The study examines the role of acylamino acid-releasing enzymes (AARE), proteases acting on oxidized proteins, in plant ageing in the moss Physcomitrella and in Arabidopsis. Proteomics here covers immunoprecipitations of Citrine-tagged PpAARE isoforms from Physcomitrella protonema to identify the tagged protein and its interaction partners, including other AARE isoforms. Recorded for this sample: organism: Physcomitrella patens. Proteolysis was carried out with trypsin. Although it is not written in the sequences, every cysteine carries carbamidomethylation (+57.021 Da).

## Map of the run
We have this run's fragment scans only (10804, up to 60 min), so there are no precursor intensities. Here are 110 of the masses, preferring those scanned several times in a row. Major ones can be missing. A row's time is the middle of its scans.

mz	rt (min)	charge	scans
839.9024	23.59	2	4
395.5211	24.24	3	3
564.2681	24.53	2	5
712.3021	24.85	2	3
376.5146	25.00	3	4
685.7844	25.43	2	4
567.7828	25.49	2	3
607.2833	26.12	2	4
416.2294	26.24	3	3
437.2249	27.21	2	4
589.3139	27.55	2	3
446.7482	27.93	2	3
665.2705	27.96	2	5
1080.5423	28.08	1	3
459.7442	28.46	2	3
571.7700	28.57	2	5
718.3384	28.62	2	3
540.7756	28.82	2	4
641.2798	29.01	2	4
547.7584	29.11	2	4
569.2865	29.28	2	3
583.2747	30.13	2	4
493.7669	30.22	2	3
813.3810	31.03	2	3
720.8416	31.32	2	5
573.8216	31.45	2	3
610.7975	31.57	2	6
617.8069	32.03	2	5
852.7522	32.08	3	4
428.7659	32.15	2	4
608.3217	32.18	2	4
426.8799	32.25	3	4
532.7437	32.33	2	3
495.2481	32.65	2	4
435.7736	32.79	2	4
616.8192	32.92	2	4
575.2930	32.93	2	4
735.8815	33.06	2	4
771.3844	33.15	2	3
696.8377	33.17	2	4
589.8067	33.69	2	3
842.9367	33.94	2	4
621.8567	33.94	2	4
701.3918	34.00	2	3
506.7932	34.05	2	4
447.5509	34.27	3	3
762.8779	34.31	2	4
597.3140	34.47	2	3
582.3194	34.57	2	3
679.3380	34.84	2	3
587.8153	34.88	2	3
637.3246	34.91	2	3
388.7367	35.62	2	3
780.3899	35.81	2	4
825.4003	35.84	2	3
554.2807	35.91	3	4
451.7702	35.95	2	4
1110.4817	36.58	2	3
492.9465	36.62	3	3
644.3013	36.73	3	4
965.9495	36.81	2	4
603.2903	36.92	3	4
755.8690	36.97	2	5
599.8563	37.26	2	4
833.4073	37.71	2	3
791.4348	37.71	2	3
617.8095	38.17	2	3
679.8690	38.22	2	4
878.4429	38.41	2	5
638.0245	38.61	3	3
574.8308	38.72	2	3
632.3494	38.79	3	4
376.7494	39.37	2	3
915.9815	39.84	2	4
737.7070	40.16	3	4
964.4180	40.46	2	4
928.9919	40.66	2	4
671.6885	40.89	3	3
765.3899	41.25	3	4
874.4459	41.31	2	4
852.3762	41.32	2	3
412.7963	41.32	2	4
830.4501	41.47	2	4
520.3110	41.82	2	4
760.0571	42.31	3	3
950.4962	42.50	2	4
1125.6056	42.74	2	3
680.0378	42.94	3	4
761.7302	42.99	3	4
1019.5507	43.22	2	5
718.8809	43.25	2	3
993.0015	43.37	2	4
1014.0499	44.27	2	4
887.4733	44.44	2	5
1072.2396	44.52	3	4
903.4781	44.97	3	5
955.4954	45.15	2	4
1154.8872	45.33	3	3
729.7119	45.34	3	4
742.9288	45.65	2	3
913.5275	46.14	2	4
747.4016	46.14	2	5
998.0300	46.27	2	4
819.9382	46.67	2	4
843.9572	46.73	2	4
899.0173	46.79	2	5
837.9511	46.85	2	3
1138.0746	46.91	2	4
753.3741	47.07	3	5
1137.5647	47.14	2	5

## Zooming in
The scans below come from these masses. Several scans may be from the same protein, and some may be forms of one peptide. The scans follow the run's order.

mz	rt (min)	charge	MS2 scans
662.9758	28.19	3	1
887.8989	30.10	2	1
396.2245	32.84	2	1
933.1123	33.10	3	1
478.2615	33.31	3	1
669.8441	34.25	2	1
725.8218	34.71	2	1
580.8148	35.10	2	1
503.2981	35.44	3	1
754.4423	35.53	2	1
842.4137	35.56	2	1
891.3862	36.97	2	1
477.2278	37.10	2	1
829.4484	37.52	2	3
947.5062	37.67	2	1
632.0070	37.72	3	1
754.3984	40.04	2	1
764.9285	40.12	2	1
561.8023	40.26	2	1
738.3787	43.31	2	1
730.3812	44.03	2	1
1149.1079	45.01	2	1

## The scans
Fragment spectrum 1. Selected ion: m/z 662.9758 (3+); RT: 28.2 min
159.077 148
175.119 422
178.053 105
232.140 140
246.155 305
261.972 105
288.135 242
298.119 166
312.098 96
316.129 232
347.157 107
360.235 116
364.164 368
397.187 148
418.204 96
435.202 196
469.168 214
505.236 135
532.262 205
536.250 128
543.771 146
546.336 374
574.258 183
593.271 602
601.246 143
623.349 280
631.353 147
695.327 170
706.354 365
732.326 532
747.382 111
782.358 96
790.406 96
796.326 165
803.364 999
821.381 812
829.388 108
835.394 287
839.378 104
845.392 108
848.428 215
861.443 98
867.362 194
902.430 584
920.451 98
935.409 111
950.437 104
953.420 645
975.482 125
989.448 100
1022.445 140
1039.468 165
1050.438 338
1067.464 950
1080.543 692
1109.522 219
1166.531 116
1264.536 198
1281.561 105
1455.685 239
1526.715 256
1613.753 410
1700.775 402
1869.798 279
Match: TGVHHYSGNNVDLGTACGK
Posterior probability: 0.99
Alternatives: none close
Protein: Ribosomal protein eL8/eL30/eS12/Gadd45 domain-containing protein (LOC112282453, A9RK17, Physcomitrium patens)
Ions assigned:
159.077 b2+
288.135 y6-H2O++
364.164 y3+
435.202 y4+
532.262 b5+
536.250 y5+
593.271 y6+
695.327 b6+
706.354 y7+
782.358 b7+
803.364 y8-H2O+
821.381 y8+
839.378 b8+
920.451 y9+
935.409 b9-H2O+
953.420 b9+
1039.468 a10+
1050.438 b10-NH3+
1067.464 b10+
1166.531 b11+
1264.536 b12-NH3+
1281.561 b12+

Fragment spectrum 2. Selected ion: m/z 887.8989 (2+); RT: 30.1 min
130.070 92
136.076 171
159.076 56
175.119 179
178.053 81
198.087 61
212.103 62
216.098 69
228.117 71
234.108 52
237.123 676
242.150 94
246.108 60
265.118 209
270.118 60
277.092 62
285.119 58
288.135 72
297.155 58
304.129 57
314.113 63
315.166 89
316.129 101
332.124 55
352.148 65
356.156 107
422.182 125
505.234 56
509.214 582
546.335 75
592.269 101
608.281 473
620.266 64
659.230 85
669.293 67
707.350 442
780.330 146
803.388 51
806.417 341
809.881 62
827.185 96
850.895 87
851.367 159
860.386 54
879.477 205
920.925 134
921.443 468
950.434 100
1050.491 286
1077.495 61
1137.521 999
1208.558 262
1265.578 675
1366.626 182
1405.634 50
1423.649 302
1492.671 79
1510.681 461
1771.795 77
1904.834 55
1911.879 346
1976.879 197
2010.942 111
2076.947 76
Match: TYSGTGASEDVVVSSCR
Posterior probability: 0.99
Alternatives: none close
Protein: a variant or close relative of 2-isopropylmalate synthase (LOC112281412, A0A2K1KM59, Physcomitrium patens)
Ions assigned:
136.076 imm(Y)
159.076 GT internal
175.119 y1+
198.087 GTG-H2O internal
216.098 GTG internal
237.123 a2+
246.108 SGT internal
265.118 b2+
352.148 b3+
422.182 y3+
509.214 y4+
608.281 y5+
620.266 b7-H2O+
707.350 y6+
806.417 y7+
921.443 y8+
1050.491 y9+
1137.521 y10+
1208.558 y11+
1265.578 y12+
1366.626 y13+
1405.634 y14-H2O+
1423.649 y14+
1492.671 y15-H2O+
1510.681 y15+

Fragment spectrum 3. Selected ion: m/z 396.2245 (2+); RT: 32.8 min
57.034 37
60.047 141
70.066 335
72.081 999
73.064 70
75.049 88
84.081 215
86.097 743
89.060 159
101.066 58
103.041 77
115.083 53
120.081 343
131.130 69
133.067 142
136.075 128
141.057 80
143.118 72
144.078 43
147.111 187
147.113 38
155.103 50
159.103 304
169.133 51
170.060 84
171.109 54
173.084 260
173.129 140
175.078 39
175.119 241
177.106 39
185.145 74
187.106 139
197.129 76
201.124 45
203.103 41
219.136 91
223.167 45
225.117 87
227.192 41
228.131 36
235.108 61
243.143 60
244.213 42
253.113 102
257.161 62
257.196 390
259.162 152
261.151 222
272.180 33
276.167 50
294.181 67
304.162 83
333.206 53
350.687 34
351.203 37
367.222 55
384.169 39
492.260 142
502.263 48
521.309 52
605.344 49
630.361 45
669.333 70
Match: VSLSMVR
Posterior probability: 0.90
Alternatives: none close
Protein: RNA helicase (LOC112286305, A0A2K1LBN5, Physcomitrium patens)
Ions assigned:
72.081 imm(V)
86.097 imm(L/I)
175.119 y1+
187.106 b2+
257.161 y2-NH3+
492.260 y4+
605.344 y5+

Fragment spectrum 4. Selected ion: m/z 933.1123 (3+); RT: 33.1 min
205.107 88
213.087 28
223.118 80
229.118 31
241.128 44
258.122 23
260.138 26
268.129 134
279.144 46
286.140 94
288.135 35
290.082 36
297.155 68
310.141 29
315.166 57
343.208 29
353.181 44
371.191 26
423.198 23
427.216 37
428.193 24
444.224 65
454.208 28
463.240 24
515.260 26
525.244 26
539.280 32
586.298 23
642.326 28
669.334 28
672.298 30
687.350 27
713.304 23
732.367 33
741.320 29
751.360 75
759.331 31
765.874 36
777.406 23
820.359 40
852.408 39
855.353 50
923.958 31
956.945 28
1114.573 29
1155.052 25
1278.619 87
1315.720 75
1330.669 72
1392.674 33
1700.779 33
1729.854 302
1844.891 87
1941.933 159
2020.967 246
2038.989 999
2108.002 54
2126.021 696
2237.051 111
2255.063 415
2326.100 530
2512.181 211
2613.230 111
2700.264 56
Match: PSTWAESPPDTVATENGSAAGASGGRPAR
Posterior probability: 0.90
Alternatives: none close
Protein: RNA helicase (LOC112286305, A0A2K1LBN5, Physcomitrium patens)
Ions assigned:
213.087 PD internal
258.122 WA internal
260.138 TW-CO internal
268.129 b3-H2O+
286.140 b3+
288.135 TW internal
310.141 PPD internal
343.208 y3+
454.208 b4-H2O+
525.244 b5-H2O+
672.298 b6+
741.320 b7-H2O+
759.331 b7+
1114.573 y13+
1729.854 y19+
1844.891 y20+
1941.933 y21+
2020.967 y22-H2O+
2038.989 y22+
2108.002 y23-H2O+
2126.021 y23+
2237.051 y24-H2O+
2255.063 y24+
2326.100 y25+
2512.181 y26+
2613.230 y27+
2700.264 y28+

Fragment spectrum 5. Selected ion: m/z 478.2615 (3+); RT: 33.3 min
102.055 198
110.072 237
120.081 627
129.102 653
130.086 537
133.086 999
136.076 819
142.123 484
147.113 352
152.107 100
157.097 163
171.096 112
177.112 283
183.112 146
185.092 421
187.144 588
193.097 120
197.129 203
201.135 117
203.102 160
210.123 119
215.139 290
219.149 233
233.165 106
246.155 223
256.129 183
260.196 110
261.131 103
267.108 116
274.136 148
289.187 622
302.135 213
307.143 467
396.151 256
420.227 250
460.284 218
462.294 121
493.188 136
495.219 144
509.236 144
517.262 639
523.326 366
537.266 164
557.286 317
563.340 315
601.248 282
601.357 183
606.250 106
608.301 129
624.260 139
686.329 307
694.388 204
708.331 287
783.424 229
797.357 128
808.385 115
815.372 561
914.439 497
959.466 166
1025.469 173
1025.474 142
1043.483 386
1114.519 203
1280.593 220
Match: SGKYTLGYTTTLK
Posterior probability: 0.99
Alternatives: none close
Protein: Ribosomal protein eL8/eL30/eS12/Gadd45 domain-containing protein (LOC112282453, A9RK17, Physcomitrium patens)
Ions assigned:
129.102 y1-H2O+
130.086 y1-NH3+
136.076 imm(Y)
147.113 y1+
256.129 b3-NH3+
260.196 y2+
462.294 y4+
537.266 b5+
563.340 y5+
783.424 y7+

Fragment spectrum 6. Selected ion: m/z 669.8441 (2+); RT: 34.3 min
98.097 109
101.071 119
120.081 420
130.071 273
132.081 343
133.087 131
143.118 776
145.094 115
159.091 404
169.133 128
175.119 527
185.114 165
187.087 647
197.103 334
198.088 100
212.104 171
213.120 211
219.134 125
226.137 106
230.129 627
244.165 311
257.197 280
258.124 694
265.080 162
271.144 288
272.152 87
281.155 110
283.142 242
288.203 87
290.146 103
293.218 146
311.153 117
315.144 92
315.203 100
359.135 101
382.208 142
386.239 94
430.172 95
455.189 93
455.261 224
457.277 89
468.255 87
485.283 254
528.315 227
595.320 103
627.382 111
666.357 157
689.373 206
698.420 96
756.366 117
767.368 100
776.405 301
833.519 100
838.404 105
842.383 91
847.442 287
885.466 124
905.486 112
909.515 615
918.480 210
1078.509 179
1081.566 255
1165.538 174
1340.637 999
Match: AWGDPNAVAAAAPK
Posterior probability: 0.99
Alternatives: none close
Protein: RNA helicase (LOC112286305, A0A2K1LBN5, Physcomitrium patens)
Ions assigned:
159.091 imm(W)
230.129 a2+
244.165 y2+
258.124 b2+
283.142 PNA internal
315.144 b3+
315.203 y3+
359.135 WGD internal
382.208 PNAV internal
386.239 y4+
430.172 b4+
455.261 y10++
457.277 y5+
528.315 y6+
627.382 y7+
698.420 y8+
909.515 y10+
1081.566 y12+

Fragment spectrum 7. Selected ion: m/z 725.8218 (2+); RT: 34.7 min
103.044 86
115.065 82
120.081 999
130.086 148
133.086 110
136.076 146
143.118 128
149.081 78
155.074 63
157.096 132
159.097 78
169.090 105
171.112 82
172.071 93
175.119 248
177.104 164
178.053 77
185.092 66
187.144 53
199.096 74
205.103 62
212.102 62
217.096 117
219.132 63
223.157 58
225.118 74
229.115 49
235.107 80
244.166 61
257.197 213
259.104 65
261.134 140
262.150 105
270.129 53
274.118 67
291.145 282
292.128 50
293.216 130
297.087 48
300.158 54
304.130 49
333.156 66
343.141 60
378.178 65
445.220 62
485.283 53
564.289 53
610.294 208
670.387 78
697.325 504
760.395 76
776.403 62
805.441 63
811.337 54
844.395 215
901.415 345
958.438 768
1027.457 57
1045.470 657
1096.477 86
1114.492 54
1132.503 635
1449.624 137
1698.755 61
Match: no peptide assigned

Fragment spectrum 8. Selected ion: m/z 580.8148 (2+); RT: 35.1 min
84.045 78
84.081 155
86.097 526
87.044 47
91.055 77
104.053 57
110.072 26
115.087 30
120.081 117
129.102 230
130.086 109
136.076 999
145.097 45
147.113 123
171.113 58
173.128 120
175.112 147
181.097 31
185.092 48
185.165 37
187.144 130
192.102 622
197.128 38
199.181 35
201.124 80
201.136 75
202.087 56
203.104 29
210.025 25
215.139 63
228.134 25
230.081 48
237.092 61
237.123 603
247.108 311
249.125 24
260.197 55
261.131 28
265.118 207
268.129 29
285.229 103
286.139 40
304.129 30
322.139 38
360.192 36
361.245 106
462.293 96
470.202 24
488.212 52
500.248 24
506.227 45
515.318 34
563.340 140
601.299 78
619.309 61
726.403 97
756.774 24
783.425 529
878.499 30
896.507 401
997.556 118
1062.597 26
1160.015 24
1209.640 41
Relative to scan 5, this peptide measures about 272.15 Da lighter. The peaks in common include scan 5's y1+, y2+, y4+, y5+ and y7+. Moved by the same mass: that scan's b5+ to 265.118 (b2+ here).
Match: YTLGYTTTLK
Posterior probability: 0.99
Alternatives: none close
Protein: Ribosomal protein eL8/eL30/eS12/Gadd45 domain-containing protein (LOC112282453, A9RK17, Physcomitrium patens)
Ions assigned:
84.081 imm(K-NH3)
86.097 imm(L/I)
129.102 y1-H2O+
130.086 y1-NH3+
136.076 imm(Y)
147.113 y1+
171.113 LG internal
185.092 TT-H2O internal
187.144 TL-CO internal
197.128 TL-H2O internal
203.104 TT internal
215.139 TL internal
237.123 a2+
247.108 b2-H2O+
260.197 y2+
265.118 b2+
304.129 GYT-H2O internal
322.139 GYT internal
360.192 b3-H2O+
361.245 y3+
462.293 y4+
563.340 y5+
726.403 y6+
783.425 y7+
878.499 y8-H2O+
896.507 y8+
997.556 y9+

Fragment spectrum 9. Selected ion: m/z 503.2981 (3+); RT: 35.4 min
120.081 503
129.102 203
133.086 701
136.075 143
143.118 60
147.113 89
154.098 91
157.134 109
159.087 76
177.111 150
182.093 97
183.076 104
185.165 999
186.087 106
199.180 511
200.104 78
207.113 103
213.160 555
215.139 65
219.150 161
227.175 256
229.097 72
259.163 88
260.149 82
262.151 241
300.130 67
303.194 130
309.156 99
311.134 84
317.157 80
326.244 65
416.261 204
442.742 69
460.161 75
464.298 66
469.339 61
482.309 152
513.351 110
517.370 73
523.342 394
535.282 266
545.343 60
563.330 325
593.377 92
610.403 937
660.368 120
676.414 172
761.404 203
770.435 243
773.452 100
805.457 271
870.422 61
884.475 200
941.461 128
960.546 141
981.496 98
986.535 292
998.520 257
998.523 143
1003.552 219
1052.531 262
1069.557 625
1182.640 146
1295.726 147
Match: LVIIANNCPPLRK
Posterior probability: 0.99
Alternatives: none close
Protein: Ribosomal protein eL8/eL30/eS12/Gadd45 domain-containing protein (LOC112282453, A9RK17, Physcomitrium patens)
Ions assigned:
129.102 y1-H2O+
147.113 y1+
185.165 a2+
186.087 AN internal
199.180 II-CO internal
213.160 b2+
227.175 II internal
300.130 ANN internal
326.244 b3+
442.742 y7++
460.161 ANNC internal
464.298 PPLR internal
513.351 y4+
535.282 y9++
593.377 y5-NH3+
610.403 y5+
770.435 y6+
884.475 y7+
981.496 y8-NH3+
998.520 y8+
1052.531 y9-NH3+
1069.557 y9+
1182.640 y10+
1295.726 y11+
Further peaks fit a co-eluting peptide: QAELFLQR (2+), giving b2+ 200.104, y3+ 416.261, y4+ 563.330, y5+ 676.414, y6+ 805.457

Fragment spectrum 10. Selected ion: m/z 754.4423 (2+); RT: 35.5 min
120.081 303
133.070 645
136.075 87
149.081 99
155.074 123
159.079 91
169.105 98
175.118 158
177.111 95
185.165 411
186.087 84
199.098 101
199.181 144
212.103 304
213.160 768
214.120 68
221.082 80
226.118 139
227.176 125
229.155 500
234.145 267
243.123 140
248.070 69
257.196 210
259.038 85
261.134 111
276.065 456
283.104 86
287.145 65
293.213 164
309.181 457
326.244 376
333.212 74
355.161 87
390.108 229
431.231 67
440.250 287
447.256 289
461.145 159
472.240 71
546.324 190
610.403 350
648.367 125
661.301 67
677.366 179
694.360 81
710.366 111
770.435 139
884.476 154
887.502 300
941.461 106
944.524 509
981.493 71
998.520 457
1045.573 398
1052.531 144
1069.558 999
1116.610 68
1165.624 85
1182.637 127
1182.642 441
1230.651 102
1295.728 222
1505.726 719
Same neutral mass as scan 9, in a different charge state and at about the same time. The peaks in common include scan 9's b3+, y5+, y6+, y7+, y8+, y9+, y10+ and y11+.
Match: LVIIANNCPPLRK
Posterior probability: 0.99
Alternatives: none close
Protein: Ribosomal protein eL8/eL30/eS12/Gadd45 domain-containing protein (LOC112282453, A9RK17, Physcomitrium patens)
Ions assigned:
185.165 a2+
213.160 b2+
326.244 b3+
610.403 y5+
648.367 y11++
770.435 y6+
884.476 y7+
981.493 y8-NH3+
998.520 y8+
1052.531 y9-NH3+
1069.558 y9+
1165.624 y10-NH3+
1182.642 y10+
1295.728 y11+

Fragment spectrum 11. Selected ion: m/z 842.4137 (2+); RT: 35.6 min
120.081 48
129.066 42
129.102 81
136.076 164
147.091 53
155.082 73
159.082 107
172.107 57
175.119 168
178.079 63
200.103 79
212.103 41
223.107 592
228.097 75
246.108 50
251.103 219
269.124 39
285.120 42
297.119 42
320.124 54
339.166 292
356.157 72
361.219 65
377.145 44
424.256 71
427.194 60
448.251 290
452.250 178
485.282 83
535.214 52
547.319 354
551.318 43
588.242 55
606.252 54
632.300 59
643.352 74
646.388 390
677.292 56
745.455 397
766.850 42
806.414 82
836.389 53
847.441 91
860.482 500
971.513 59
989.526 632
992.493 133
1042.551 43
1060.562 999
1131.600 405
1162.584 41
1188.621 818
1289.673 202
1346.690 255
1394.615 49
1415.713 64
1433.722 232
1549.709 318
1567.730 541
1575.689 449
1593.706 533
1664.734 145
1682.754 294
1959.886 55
Match: SYSGTGAAEDVVVSSVR
Posterior probability: 0.99
Alternatives: none close
Protein: 2-isopropylmalate synthase (LOC112281412, A0A2K1KM59, Physcomitrium patens)
Ions assigned:
129.066 GA internal
136.076 imm(Y)
175.119 y1+
200.103 GAA internal
223.107 a2+
228.097 SGT-H2O internal
246.108 SGT internal
251.103 b2+
320.124 b3-H2O+
361.219 y3+
377.145 b4-H2O+
448.251 y4+
535.214 b6-H2O+
547.319 y5+
606.252 b7-H2O+
646.388 y6+
677.292 b8-H2O+
745.455 y7+
860.482 y8+
971.513 y9-H2O+
989.526 y9+
1042.551 y10-H2O+
1060.562 y10+
1131.600 y11+
1188.621 y12+
1289.673 y13+
1346.690 y14+
1415.713 y15-H2O+
1433.722 y15+

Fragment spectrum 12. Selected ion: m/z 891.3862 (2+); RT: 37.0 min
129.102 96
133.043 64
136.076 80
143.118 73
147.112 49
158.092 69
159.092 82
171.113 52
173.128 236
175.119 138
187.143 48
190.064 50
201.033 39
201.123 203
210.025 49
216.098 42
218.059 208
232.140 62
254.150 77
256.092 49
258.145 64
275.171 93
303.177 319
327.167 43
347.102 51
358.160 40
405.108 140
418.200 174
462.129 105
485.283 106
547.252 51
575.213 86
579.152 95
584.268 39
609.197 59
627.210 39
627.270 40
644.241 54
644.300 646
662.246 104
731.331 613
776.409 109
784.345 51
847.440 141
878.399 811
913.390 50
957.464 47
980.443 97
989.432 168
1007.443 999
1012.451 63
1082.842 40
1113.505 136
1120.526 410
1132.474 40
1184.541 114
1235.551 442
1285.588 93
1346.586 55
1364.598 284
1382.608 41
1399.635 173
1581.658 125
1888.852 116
Match: SLGCEDIEFSPEDAGR
Posterior probability: 0.99
Alternatives: none close
Protein: 2-isopropylmalate synthase (LOC112281412, A0A2K1KM59, Physcomitrium patens)
Ions assigned:
133.043 imm(C(cam))
143.118 LG-CO internal
158.092 y1-NH3+
171.113 LG internal
173.128 a2+
175.119 y1+
190.064 GC-CO internal
201.123 b2+
218.059 GC internal
232.140 y2+
258.145 b3+
303.177 y3+
347.102 GCE internal
358.160 EDI internal
405.108 CED internal
418.200 y4+
462.129 GCED internal
547.252 y5+
627.270 y6-NH3+
644.300 y6+
662.246 b6+
731.331 y7+
878.399 y8+
989.432 y9-H2O+
1007.443 y9+
1120.526 y10+
1235.551 y11+
1346.586 y12-H2O+
1364.598 y12+
1581.658 y14+

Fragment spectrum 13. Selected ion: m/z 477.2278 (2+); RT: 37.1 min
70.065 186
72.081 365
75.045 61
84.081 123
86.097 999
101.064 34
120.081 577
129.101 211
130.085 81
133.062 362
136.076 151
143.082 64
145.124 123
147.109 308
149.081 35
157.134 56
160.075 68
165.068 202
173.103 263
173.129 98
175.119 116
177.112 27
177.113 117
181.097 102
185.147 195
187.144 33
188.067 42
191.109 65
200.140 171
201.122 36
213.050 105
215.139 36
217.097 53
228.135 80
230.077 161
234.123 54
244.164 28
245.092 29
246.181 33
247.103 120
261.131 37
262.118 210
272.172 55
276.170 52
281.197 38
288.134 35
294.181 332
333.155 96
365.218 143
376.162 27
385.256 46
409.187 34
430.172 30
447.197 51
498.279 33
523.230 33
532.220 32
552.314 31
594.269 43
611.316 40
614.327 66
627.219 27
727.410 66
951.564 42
Match: FNFNAINN
Posterior probability: 0.99
Alternatives: none close
Protein: Pre-mRNA cleavage factor Im 25 kDa subunit (LOC112285835, A0A2K1K617, Physcomitrium patens)
Ions assigned:
86.097 imm(L/I)
120.081 imm(F)
133.062 y1+
230.077 y2-NH3+
234.123 a2+
245.092 b2-NH3+
247.103 y2+
262.118 b2+
333.155 FNA internal
376.162 NFN internal
409.187 b3+
447.197 NFNA internal
523.230 b4+
594.269 b5+

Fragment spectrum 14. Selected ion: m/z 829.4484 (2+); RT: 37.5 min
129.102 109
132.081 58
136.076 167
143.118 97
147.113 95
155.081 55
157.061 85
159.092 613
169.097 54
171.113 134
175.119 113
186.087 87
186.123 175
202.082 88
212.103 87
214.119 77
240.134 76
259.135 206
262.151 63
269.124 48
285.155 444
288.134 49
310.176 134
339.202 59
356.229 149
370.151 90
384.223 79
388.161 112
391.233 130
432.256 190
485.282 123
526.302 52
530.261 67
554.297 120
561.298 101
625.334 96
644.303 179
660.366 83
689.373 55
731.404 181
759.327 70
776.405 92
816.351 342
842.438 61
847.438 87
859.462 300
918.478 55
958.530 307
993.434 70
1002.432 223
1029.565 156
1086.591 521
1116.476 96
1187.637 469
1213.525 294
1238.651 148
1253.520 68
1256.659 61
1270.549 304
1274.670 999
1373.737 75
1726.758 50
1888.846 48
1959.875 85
Match: none found

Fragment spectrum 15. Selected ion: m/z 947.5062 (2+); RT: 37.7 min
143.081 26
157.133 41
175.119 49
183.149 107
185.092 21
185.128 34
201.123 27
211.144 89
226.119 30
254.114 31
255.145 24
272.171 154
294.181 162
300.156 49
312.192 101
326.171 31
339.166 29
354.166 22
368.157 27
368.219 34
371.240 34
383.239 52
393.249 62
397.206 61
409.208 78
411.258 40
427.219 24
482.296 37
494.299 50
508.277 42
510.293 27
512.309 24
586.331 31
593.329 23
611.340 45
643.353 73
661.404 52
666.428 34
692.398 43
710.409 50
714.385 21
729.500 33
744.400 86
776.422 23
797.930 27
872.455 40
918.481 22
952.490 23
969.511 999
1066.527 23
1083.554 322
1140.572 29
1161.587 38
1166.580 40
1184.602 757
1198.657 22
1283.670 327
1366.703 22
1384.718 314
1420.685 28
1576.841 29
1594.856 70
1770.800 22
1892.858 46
Match: ALDPLTVTNPQTGSQVPR
Posterior probability: 0.99
Alternatives: none close
Protein: 2-isopropylmalate synthase (LOC112281412, A0A2K1KM59, Physcomitrium patens)
Ions assigned:
157.133 a2+
175.119 y1+
183.149 PL-CO internal
185.128 b2+
201.123 TV internal
211.144 PL internal
226.119 PQ internal
255.145 y2-NH3+
272.171 y2+
294.181 PLT-H2O internal
300.156 b3+
312.192 PLT internal
326.171 LDP internal
371.240 y3+
397.206 b4+
411.258 PLTV internal
427.219 DPLT internal
482.296 a5+
510.293 b5+
512.309 PLTVT internal
586.331 y5+
593.329 b6-H2O+
611.340 b6+
643.353 y6+
692.398 b7-H2O+
710.409 b7+
744.400 y7+
797.930 y15++
872.455 y8+
952.490 y9-NH3+
969.511 y9+
1066.527 y10-NH3+
1083.554 y10+
1184.602 y11+
1283.670 y12+
1366.703 y13-H2O+
1384.718 y13+
1576.841 y15-H2O+
1594.856 y15+

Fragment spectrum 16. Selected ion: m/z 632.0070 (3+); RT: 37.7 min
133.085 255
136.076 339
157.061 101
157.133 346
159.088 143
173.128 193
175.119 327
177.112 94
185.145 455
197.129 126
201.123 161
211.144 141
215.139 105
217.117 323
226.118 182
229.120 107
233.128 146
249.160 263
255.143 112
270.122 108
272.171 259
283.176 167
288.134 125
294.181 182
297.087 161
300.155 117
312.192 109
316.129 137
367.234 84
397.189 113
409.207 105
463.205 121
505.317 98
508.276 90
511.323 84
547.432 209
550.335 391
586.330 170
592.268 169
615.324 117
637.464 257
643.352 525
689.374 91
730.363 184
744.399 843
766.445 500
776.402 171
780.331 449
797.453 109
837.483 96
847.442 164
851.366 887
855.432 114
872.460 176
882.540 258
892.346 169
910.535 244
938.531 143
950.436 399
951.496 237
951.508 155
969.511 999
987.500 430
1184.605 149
The same neutral mass as scan 15, in a different charge state and at about the same time. Shared peaks include scan 15's y1+, y2+, y5+, y6+, y7+, y8+, y9+ and y11+.
Match: ALDPLTVTNPQTGSQVPR
Posterior probability: 0.99
Alternatives: none close
Protein: 2-isopropylmalate synthase (LOC112281412, A0A2K1KM59, Physcomitrium patens)
Ions assigned:
157.133 a2+
175.119 y1+
255.143 y2-NH3+
272.171 y2+
294.181 PLT-H2O internal
300.155 b3+
312.192 PLT internal
586.330 y5+
643.352 y6+
744.399 y7+
872.460 y8+
951.496 y9-H2O+
969.511 y9+
1184.605 y11+

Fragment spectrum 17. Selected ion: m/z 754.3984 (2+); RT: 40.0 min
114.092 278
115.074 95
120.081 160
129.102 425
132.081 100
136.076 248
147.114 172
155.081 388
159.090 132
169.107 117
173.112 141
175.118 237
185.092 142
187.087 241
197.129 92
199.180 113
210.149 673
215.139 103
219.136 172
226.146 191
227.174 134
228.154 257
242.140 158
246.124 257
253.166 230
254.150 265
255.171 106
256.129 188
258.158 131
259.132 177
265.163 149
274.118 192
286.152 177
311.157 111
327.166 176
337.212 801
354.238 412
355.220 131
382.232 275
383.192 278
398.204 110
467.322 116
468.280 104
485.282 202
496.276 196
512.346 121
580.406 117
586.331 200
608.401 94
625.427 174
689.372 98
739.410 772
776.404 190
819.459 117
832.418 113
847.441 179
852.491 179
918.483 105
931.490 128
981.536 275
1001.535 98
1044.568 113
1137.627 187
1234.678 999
Match: SWPGVELPSHLASK
Posterior probability: 0.90
Alternatives: none close
Protein: Uncharacterized protein (PHYPA_025355, A0A2K1IVV7, Physcomitrium patens)
Ions assigned:
129.102 y1-H2O+
147.114 y1+
159.090 imm(W)
246.124 a2+
254.150 PGV internal
274.118 b2+
383.192 PGVE internal
496.276 PGVEL internal
739.410 y7+
852.491 y8+
981.536 y9+
1137.627 y11+
1234.678 y12+

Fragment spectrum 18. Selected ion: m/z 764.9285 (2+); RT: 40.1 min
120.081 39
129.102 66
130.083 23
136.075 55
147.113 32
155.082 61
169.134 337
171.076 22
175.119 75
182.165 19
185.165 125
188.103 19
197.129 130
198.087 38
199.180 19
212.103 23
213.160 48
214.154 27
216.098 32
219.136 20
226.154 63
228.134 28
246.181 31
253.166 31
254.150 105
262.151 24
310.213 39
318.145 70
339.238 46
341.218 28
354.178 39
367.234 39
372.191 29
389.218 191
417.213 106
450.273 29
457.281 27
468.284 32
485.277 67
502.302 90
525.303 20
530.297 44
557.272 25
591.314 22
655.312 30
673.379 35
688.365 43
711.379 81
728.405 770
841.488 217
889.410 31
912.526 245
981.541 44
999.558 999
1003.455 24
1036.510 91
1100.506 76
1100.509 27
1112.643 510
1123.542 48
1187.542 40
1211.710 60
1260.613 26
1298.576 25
Match: YGPVISAIPQQLSR
Posterior probability: 0.99
Alternatives: none close
Protein: Pre-mRNA cleavage factor Im 25 kDa subunit (LOC112285835, A0A2K1K617, Physcomitrium patens)
Ions assigned:
136.075 imm(Y)
155.082 GP internal
169.134 PV-CO internal
175.119 y1+
197.129 PV internal
254.150 GPV internal
262.151 y2+
310.213 PVI internal
318.145 b3+
354.178 PQQ internal
367.234 GPVI internal
389.218 a4+
417.213 b4+
468.284 PVISA internal
502.302 a5+
530.297 b5+
688.365 b7+
711.379 y6-NH3+
728.405 y6+
841.488 y7+
912.526 y8+
981.541 y9-H2O+
999.558 y9+
1112.643 y10+
1211.710 y11+
Further peaks fit a co-eluting peptide: LVQSPNSFFM[Oxidation]DVK (2+), giving y1+ 147.113, b2+ 213.160, y2+ 246.181, b3+ 341.218, b5+ 525.303, y5+ 655.312, y7+ 889.410, y8+ 1003.455, y9+ 1100.509, y10+ 1187.542

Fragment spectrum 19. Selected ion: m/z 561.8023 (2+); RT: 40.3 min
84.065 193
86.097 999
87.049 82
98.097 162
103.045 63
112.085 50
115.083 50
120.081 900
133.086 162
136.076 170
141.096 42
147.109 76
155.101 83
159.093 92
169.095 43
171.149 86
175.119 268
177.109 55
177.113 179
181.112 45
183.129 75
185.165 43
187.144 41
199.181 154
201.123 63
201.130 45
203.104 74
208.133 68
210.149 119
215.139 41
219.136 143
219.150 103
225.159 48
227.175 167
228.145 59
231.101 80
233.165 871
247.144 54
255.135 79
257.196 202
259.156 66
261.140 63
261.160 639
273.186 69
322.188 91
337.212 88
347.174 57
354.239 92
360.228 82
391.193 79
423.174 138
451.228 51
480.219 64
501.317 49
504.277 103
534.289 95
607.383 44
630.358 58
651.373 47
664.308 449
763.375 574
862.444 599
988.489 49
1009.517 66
Match: LFVVCLSER
Posterior probability: 0.99
Alternatives: none close
Protein: Pre-mRNA cleavage factor Im 25 kDa subunit (LOC112285835, A0A2K1K617, Physcomitrium patens)
Ions assigned:
86.097 imm(L/I)
120.081 imm(F)
175.119 y1+
201.123 LS internal
219.150 FV-CO internal
233.165 a2+
247.144 FV internal
261.160 b2+
360.228 b3+
391.193 y3+
504.277 y4+
664.308 y5+
763.375 y6+
862.444 y7+
1009.517 y8+

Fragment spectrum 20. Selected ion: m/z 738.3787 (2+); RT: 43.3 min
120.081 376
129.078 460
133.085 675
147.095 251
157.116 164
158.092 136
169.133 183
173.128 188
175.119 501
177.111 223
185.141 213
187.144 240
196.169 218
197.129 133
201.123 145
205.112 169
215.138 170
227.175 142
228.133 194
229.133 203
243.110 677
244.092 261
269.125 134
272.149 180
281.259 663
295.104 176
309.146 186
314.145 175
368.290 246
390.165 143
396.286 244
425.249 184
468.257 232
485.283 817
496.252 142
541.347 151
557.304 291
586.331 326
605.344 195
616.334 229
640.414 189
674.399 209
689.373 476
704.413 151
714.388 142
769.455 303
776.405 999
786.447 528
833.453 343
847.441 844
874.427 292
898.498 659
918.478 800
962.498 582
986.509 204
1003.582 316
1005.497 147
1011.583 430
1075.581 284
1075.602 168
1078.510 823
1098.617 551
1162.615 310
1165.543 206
Match: AGNASLEEVVM[Oxidation]ALR
Posterior probability: 0.99
Alternatives: none close
Protein: 2-isopropylmalate synthase (LOC112281412, A0A2K1KM59, Physcomitrium patens)
Ions assigned:
158.092 y1-NH3+
175.119 y1+
243.110 b3+
314.145 b4+
496.252 b6-H2O+
541.347 y5-CH4SO+
605.344 y5+
640.414 y6-CH4SO+
704.413 y6+
769.455 y7-CH4SO+
833.453 y7+
898.498 y8-CH4SO+
962.498 y8+
1011.583 y9-CH4SO+
1075.581 y9+
1098.617 y10-CH4SO+
1162.615 y10+

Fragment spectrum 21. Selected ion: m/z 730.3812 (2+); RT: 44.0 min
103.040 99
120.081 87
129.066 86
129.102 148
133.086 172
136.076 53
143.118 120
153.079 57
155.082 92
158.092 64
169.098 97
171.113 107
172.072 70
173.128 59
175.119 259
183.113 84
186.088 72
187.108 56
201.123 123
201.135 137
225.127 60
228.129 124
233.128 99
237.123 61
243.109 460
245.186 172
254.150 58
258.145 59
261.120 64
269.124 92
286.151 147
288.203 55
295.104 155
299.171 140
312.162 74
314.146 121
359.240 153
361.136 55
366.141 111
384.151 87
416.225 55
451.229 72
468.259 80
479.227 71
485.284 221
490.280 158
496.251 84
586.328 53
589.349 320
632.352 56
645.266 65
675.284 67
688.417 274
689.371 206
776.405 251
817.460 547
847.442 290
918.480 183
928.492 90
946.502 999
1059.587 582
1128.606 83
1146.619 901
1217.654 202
Relative to scan 20, this peptide measures about 15.99 Da lighter. Recurring here: scan 20's b3+, b4+ and y1+. Shifted by that mass: scan 20's y5+ to 589.349, y6+ to 688.417, y7+ to 817.460, y8+ to 946.502, y9+ to 1059.587.
Match: AGNASLEEVVMALR
Posterior probability: 0.99
Alternatives: none close
Protein: 2-isopropylmalate synthase (LOC112281412, A0A2K1KM59, Physcomitrium patens)
Ions assigned:
129.066 b2+
158.092 y1-NH3+
172.072 GN internal
173.128 SL-CO internal
175.119 y1+
183.113 SL-H2O internal
186.088 NA internal
201.123 SL internal
243.109 b3+
286.151 a4+
288.203 y2+
314.146 b4+
359.240 y3+
384.151 b5-NH3+
490.280 y4+
496.251 b6-H2O+
589.349 y5+
688.417 y6+
817.460 y7+
928.492 y8-H2O+
946.502 y8+
1059.587 y9+
1128.606 y10-H2O+
1146.619 y10+
1217.654 y11+

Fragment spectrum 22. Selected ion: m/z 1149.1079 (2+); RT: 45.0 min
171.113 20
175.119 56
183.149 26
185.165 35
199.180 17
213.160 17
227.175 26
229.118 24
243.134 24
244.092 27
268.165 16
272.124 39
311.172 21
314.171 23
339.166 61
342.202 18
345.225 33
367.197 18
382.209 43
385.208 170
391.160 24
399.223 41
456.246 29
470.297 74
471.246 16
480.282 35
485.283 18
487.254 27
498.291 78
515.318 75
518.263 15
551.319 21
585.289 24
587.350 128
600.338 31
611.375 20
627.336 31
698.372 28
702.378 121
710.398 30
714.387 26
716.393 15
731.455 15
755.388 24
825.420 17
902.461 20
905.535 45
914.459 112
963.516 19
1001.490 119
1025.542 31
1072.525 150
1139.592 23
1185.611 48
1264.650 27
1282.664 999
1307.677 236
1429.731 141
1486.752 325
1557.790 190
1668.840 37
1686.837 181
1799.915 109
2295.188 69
Match: LGVDIIEAGFPIASPDDLEAVR
Posterior probability: 0.99
Alternatives: none close
Protein: 2-isopropylmalate synthase (LOC112281412, A0A2K1KM59, Physcomitrium patens)
Ions assigned:
171.113 b2+
175.119 y1+
199.180 II-CO internal
227.175 II internal
229.118 DI internal
243.134 IE internal
272.124 GVD internal
314.171 IEA internal
342.202 DII internal
345.225 y3+
367.197 b4-H2O+
385.208 b4+
470.297 a5+
471.246 DIIE internal
480.282 b5-H2O+
498.291 b5+
587.350 y5+
611.375 b6+
702.378 y6+
914.459 y8+
1001.490 y9+
1072.525 y10+
1185.611 y11+
1264.650 y12-H2O+
1282.664 y12+
1429.731 y13+
1486.752 y14+
1557.790 y15+
1686.837 y16+
1799.915 y17+

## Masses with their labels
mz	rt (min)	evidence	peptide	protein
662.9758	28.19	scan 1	TGVHHYSGNNVDLGTACGK	Ribosomal protein eL8/eL30/eS12/Gadd45 domain-containing protein (A9RK17)
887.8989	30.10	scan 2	TYSGTGASEDVVVSSCR	a variant or close relative of 2-isopropylmalate synthase (A0A2K1KM59)
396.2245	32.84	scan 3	VSLSMVR	RNA helicase (A0A2K1LBN5)
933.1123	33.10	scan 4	PSTWAESPPDTVATENGSAAGASGGRPAR	RNA helicase (A0A2K1LBN5)
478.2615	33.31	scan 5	SGKYTLGYTTTLK	Ribosomal protein eL8/eL30/eS12/Gadd45 domain-containing protein (A9RK17)
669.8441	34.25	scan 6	AWGDPNAVAAAAPK	RNA helicase (A0A2K1LBN5)
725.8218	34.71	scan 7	unlabelled	-
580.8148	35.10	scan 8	YTLGYTTTLK	Ribosomal protein eL8/eL30/eS12/Gadd45 domain-containing protein (A9RK17)
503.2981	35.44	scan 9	LVIIANNCPPLRK	Ribosomal protein eL8/eL30/eS12/Gadd45 domain-containing protein (A9RK17)
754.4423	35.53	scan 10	LVIIANNCPPLRK	Ribosomal protein eL8/eL30/eS12/Gadd45 domain-containing protein (A9RK17)
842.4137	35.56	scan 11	SYSGTGAAEDVVVSSVR	2-isopropylmalate synthase (A0A2K1KM59)
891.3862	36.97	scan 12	SLGCEDIEFSPEDAGR	2-isopropylmalate synthase (A0A2K1KM59)
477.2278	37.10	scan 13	FNFNAINN	Pre-mRNA cleavage factor Im 25 kDa subunit (A0A2K1K617)
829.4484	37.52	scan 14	unlabelled	-
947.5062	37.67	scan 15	ALDPLTVTNPQTGSQVPR	2-isopropylmalate synthase (A0A2K1KM59)
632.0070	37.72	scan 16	ALDPLTVTNPQTGSQVPR	2-isopropylmalate synthase (A0A2K1KM59)
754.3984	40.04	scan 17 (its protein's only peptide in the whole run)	SWPGVELPSHLASK	Uncharacterized protein (A0A2K1IVV7) (rests on one peptide)
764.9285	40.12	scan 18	YGPVISAIPQQLSR	Pre-mRNA cleavage factor Im 25 kDa subunit (A0A2K1K617)
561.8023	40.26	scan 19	LFVVCLSER	Pre-mRNA cleavage factor Im 25 kDa subunit (A0A2K1K617)
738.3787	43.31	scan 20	AGNASLEEVVM[Oxidation]ALR	2-isopropylmalate synthase (A0A2K1KM59)
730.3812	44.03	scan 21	AGNASLEEVVMALR	2-isopropylmalate synthase (A0A2K1KM59)
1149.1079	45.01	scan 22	LGVDIIEAGFPIASPDDLEAVR	2-isopropylmalate synthase (A0A2K1KM59)

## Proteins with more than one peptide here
- Scans 1, 5, 8, 9 and 10: 4 peptides of Ribosomal protein eL8/eL30/eS12/Gadd45 domain-containing protein (LOC112282453, A9RK17, Physcomitrium patens). These scans cover residues 24-36, 45-57 and 69-87 of its 113 residues.
- Scans 2, 11, 12, 15, 16, 20, 21 and 22: 6 peptides of 2-isopropylmalate synthase (LOC112281412, A0A2K1KM59, Physcomitrium patens) or of its close relatives.
- Scans 3, 4 and 6: 3 peptides of RNA helicase (LOC112286305, A0A2K1LBN5, Physcomitrium patens). These scans cover residues 2-30, 71-84 and 327-333 of its 634 residues.
- Scans 13, 18 and 19: 3 peptides of Pre-mRNA cleavage factor Im 25 kDa subunit (LOC112285835, A0A2K1K617, Physcomitrium patens). These scans cover residues 183-191 and 217-238 of its 238 residues.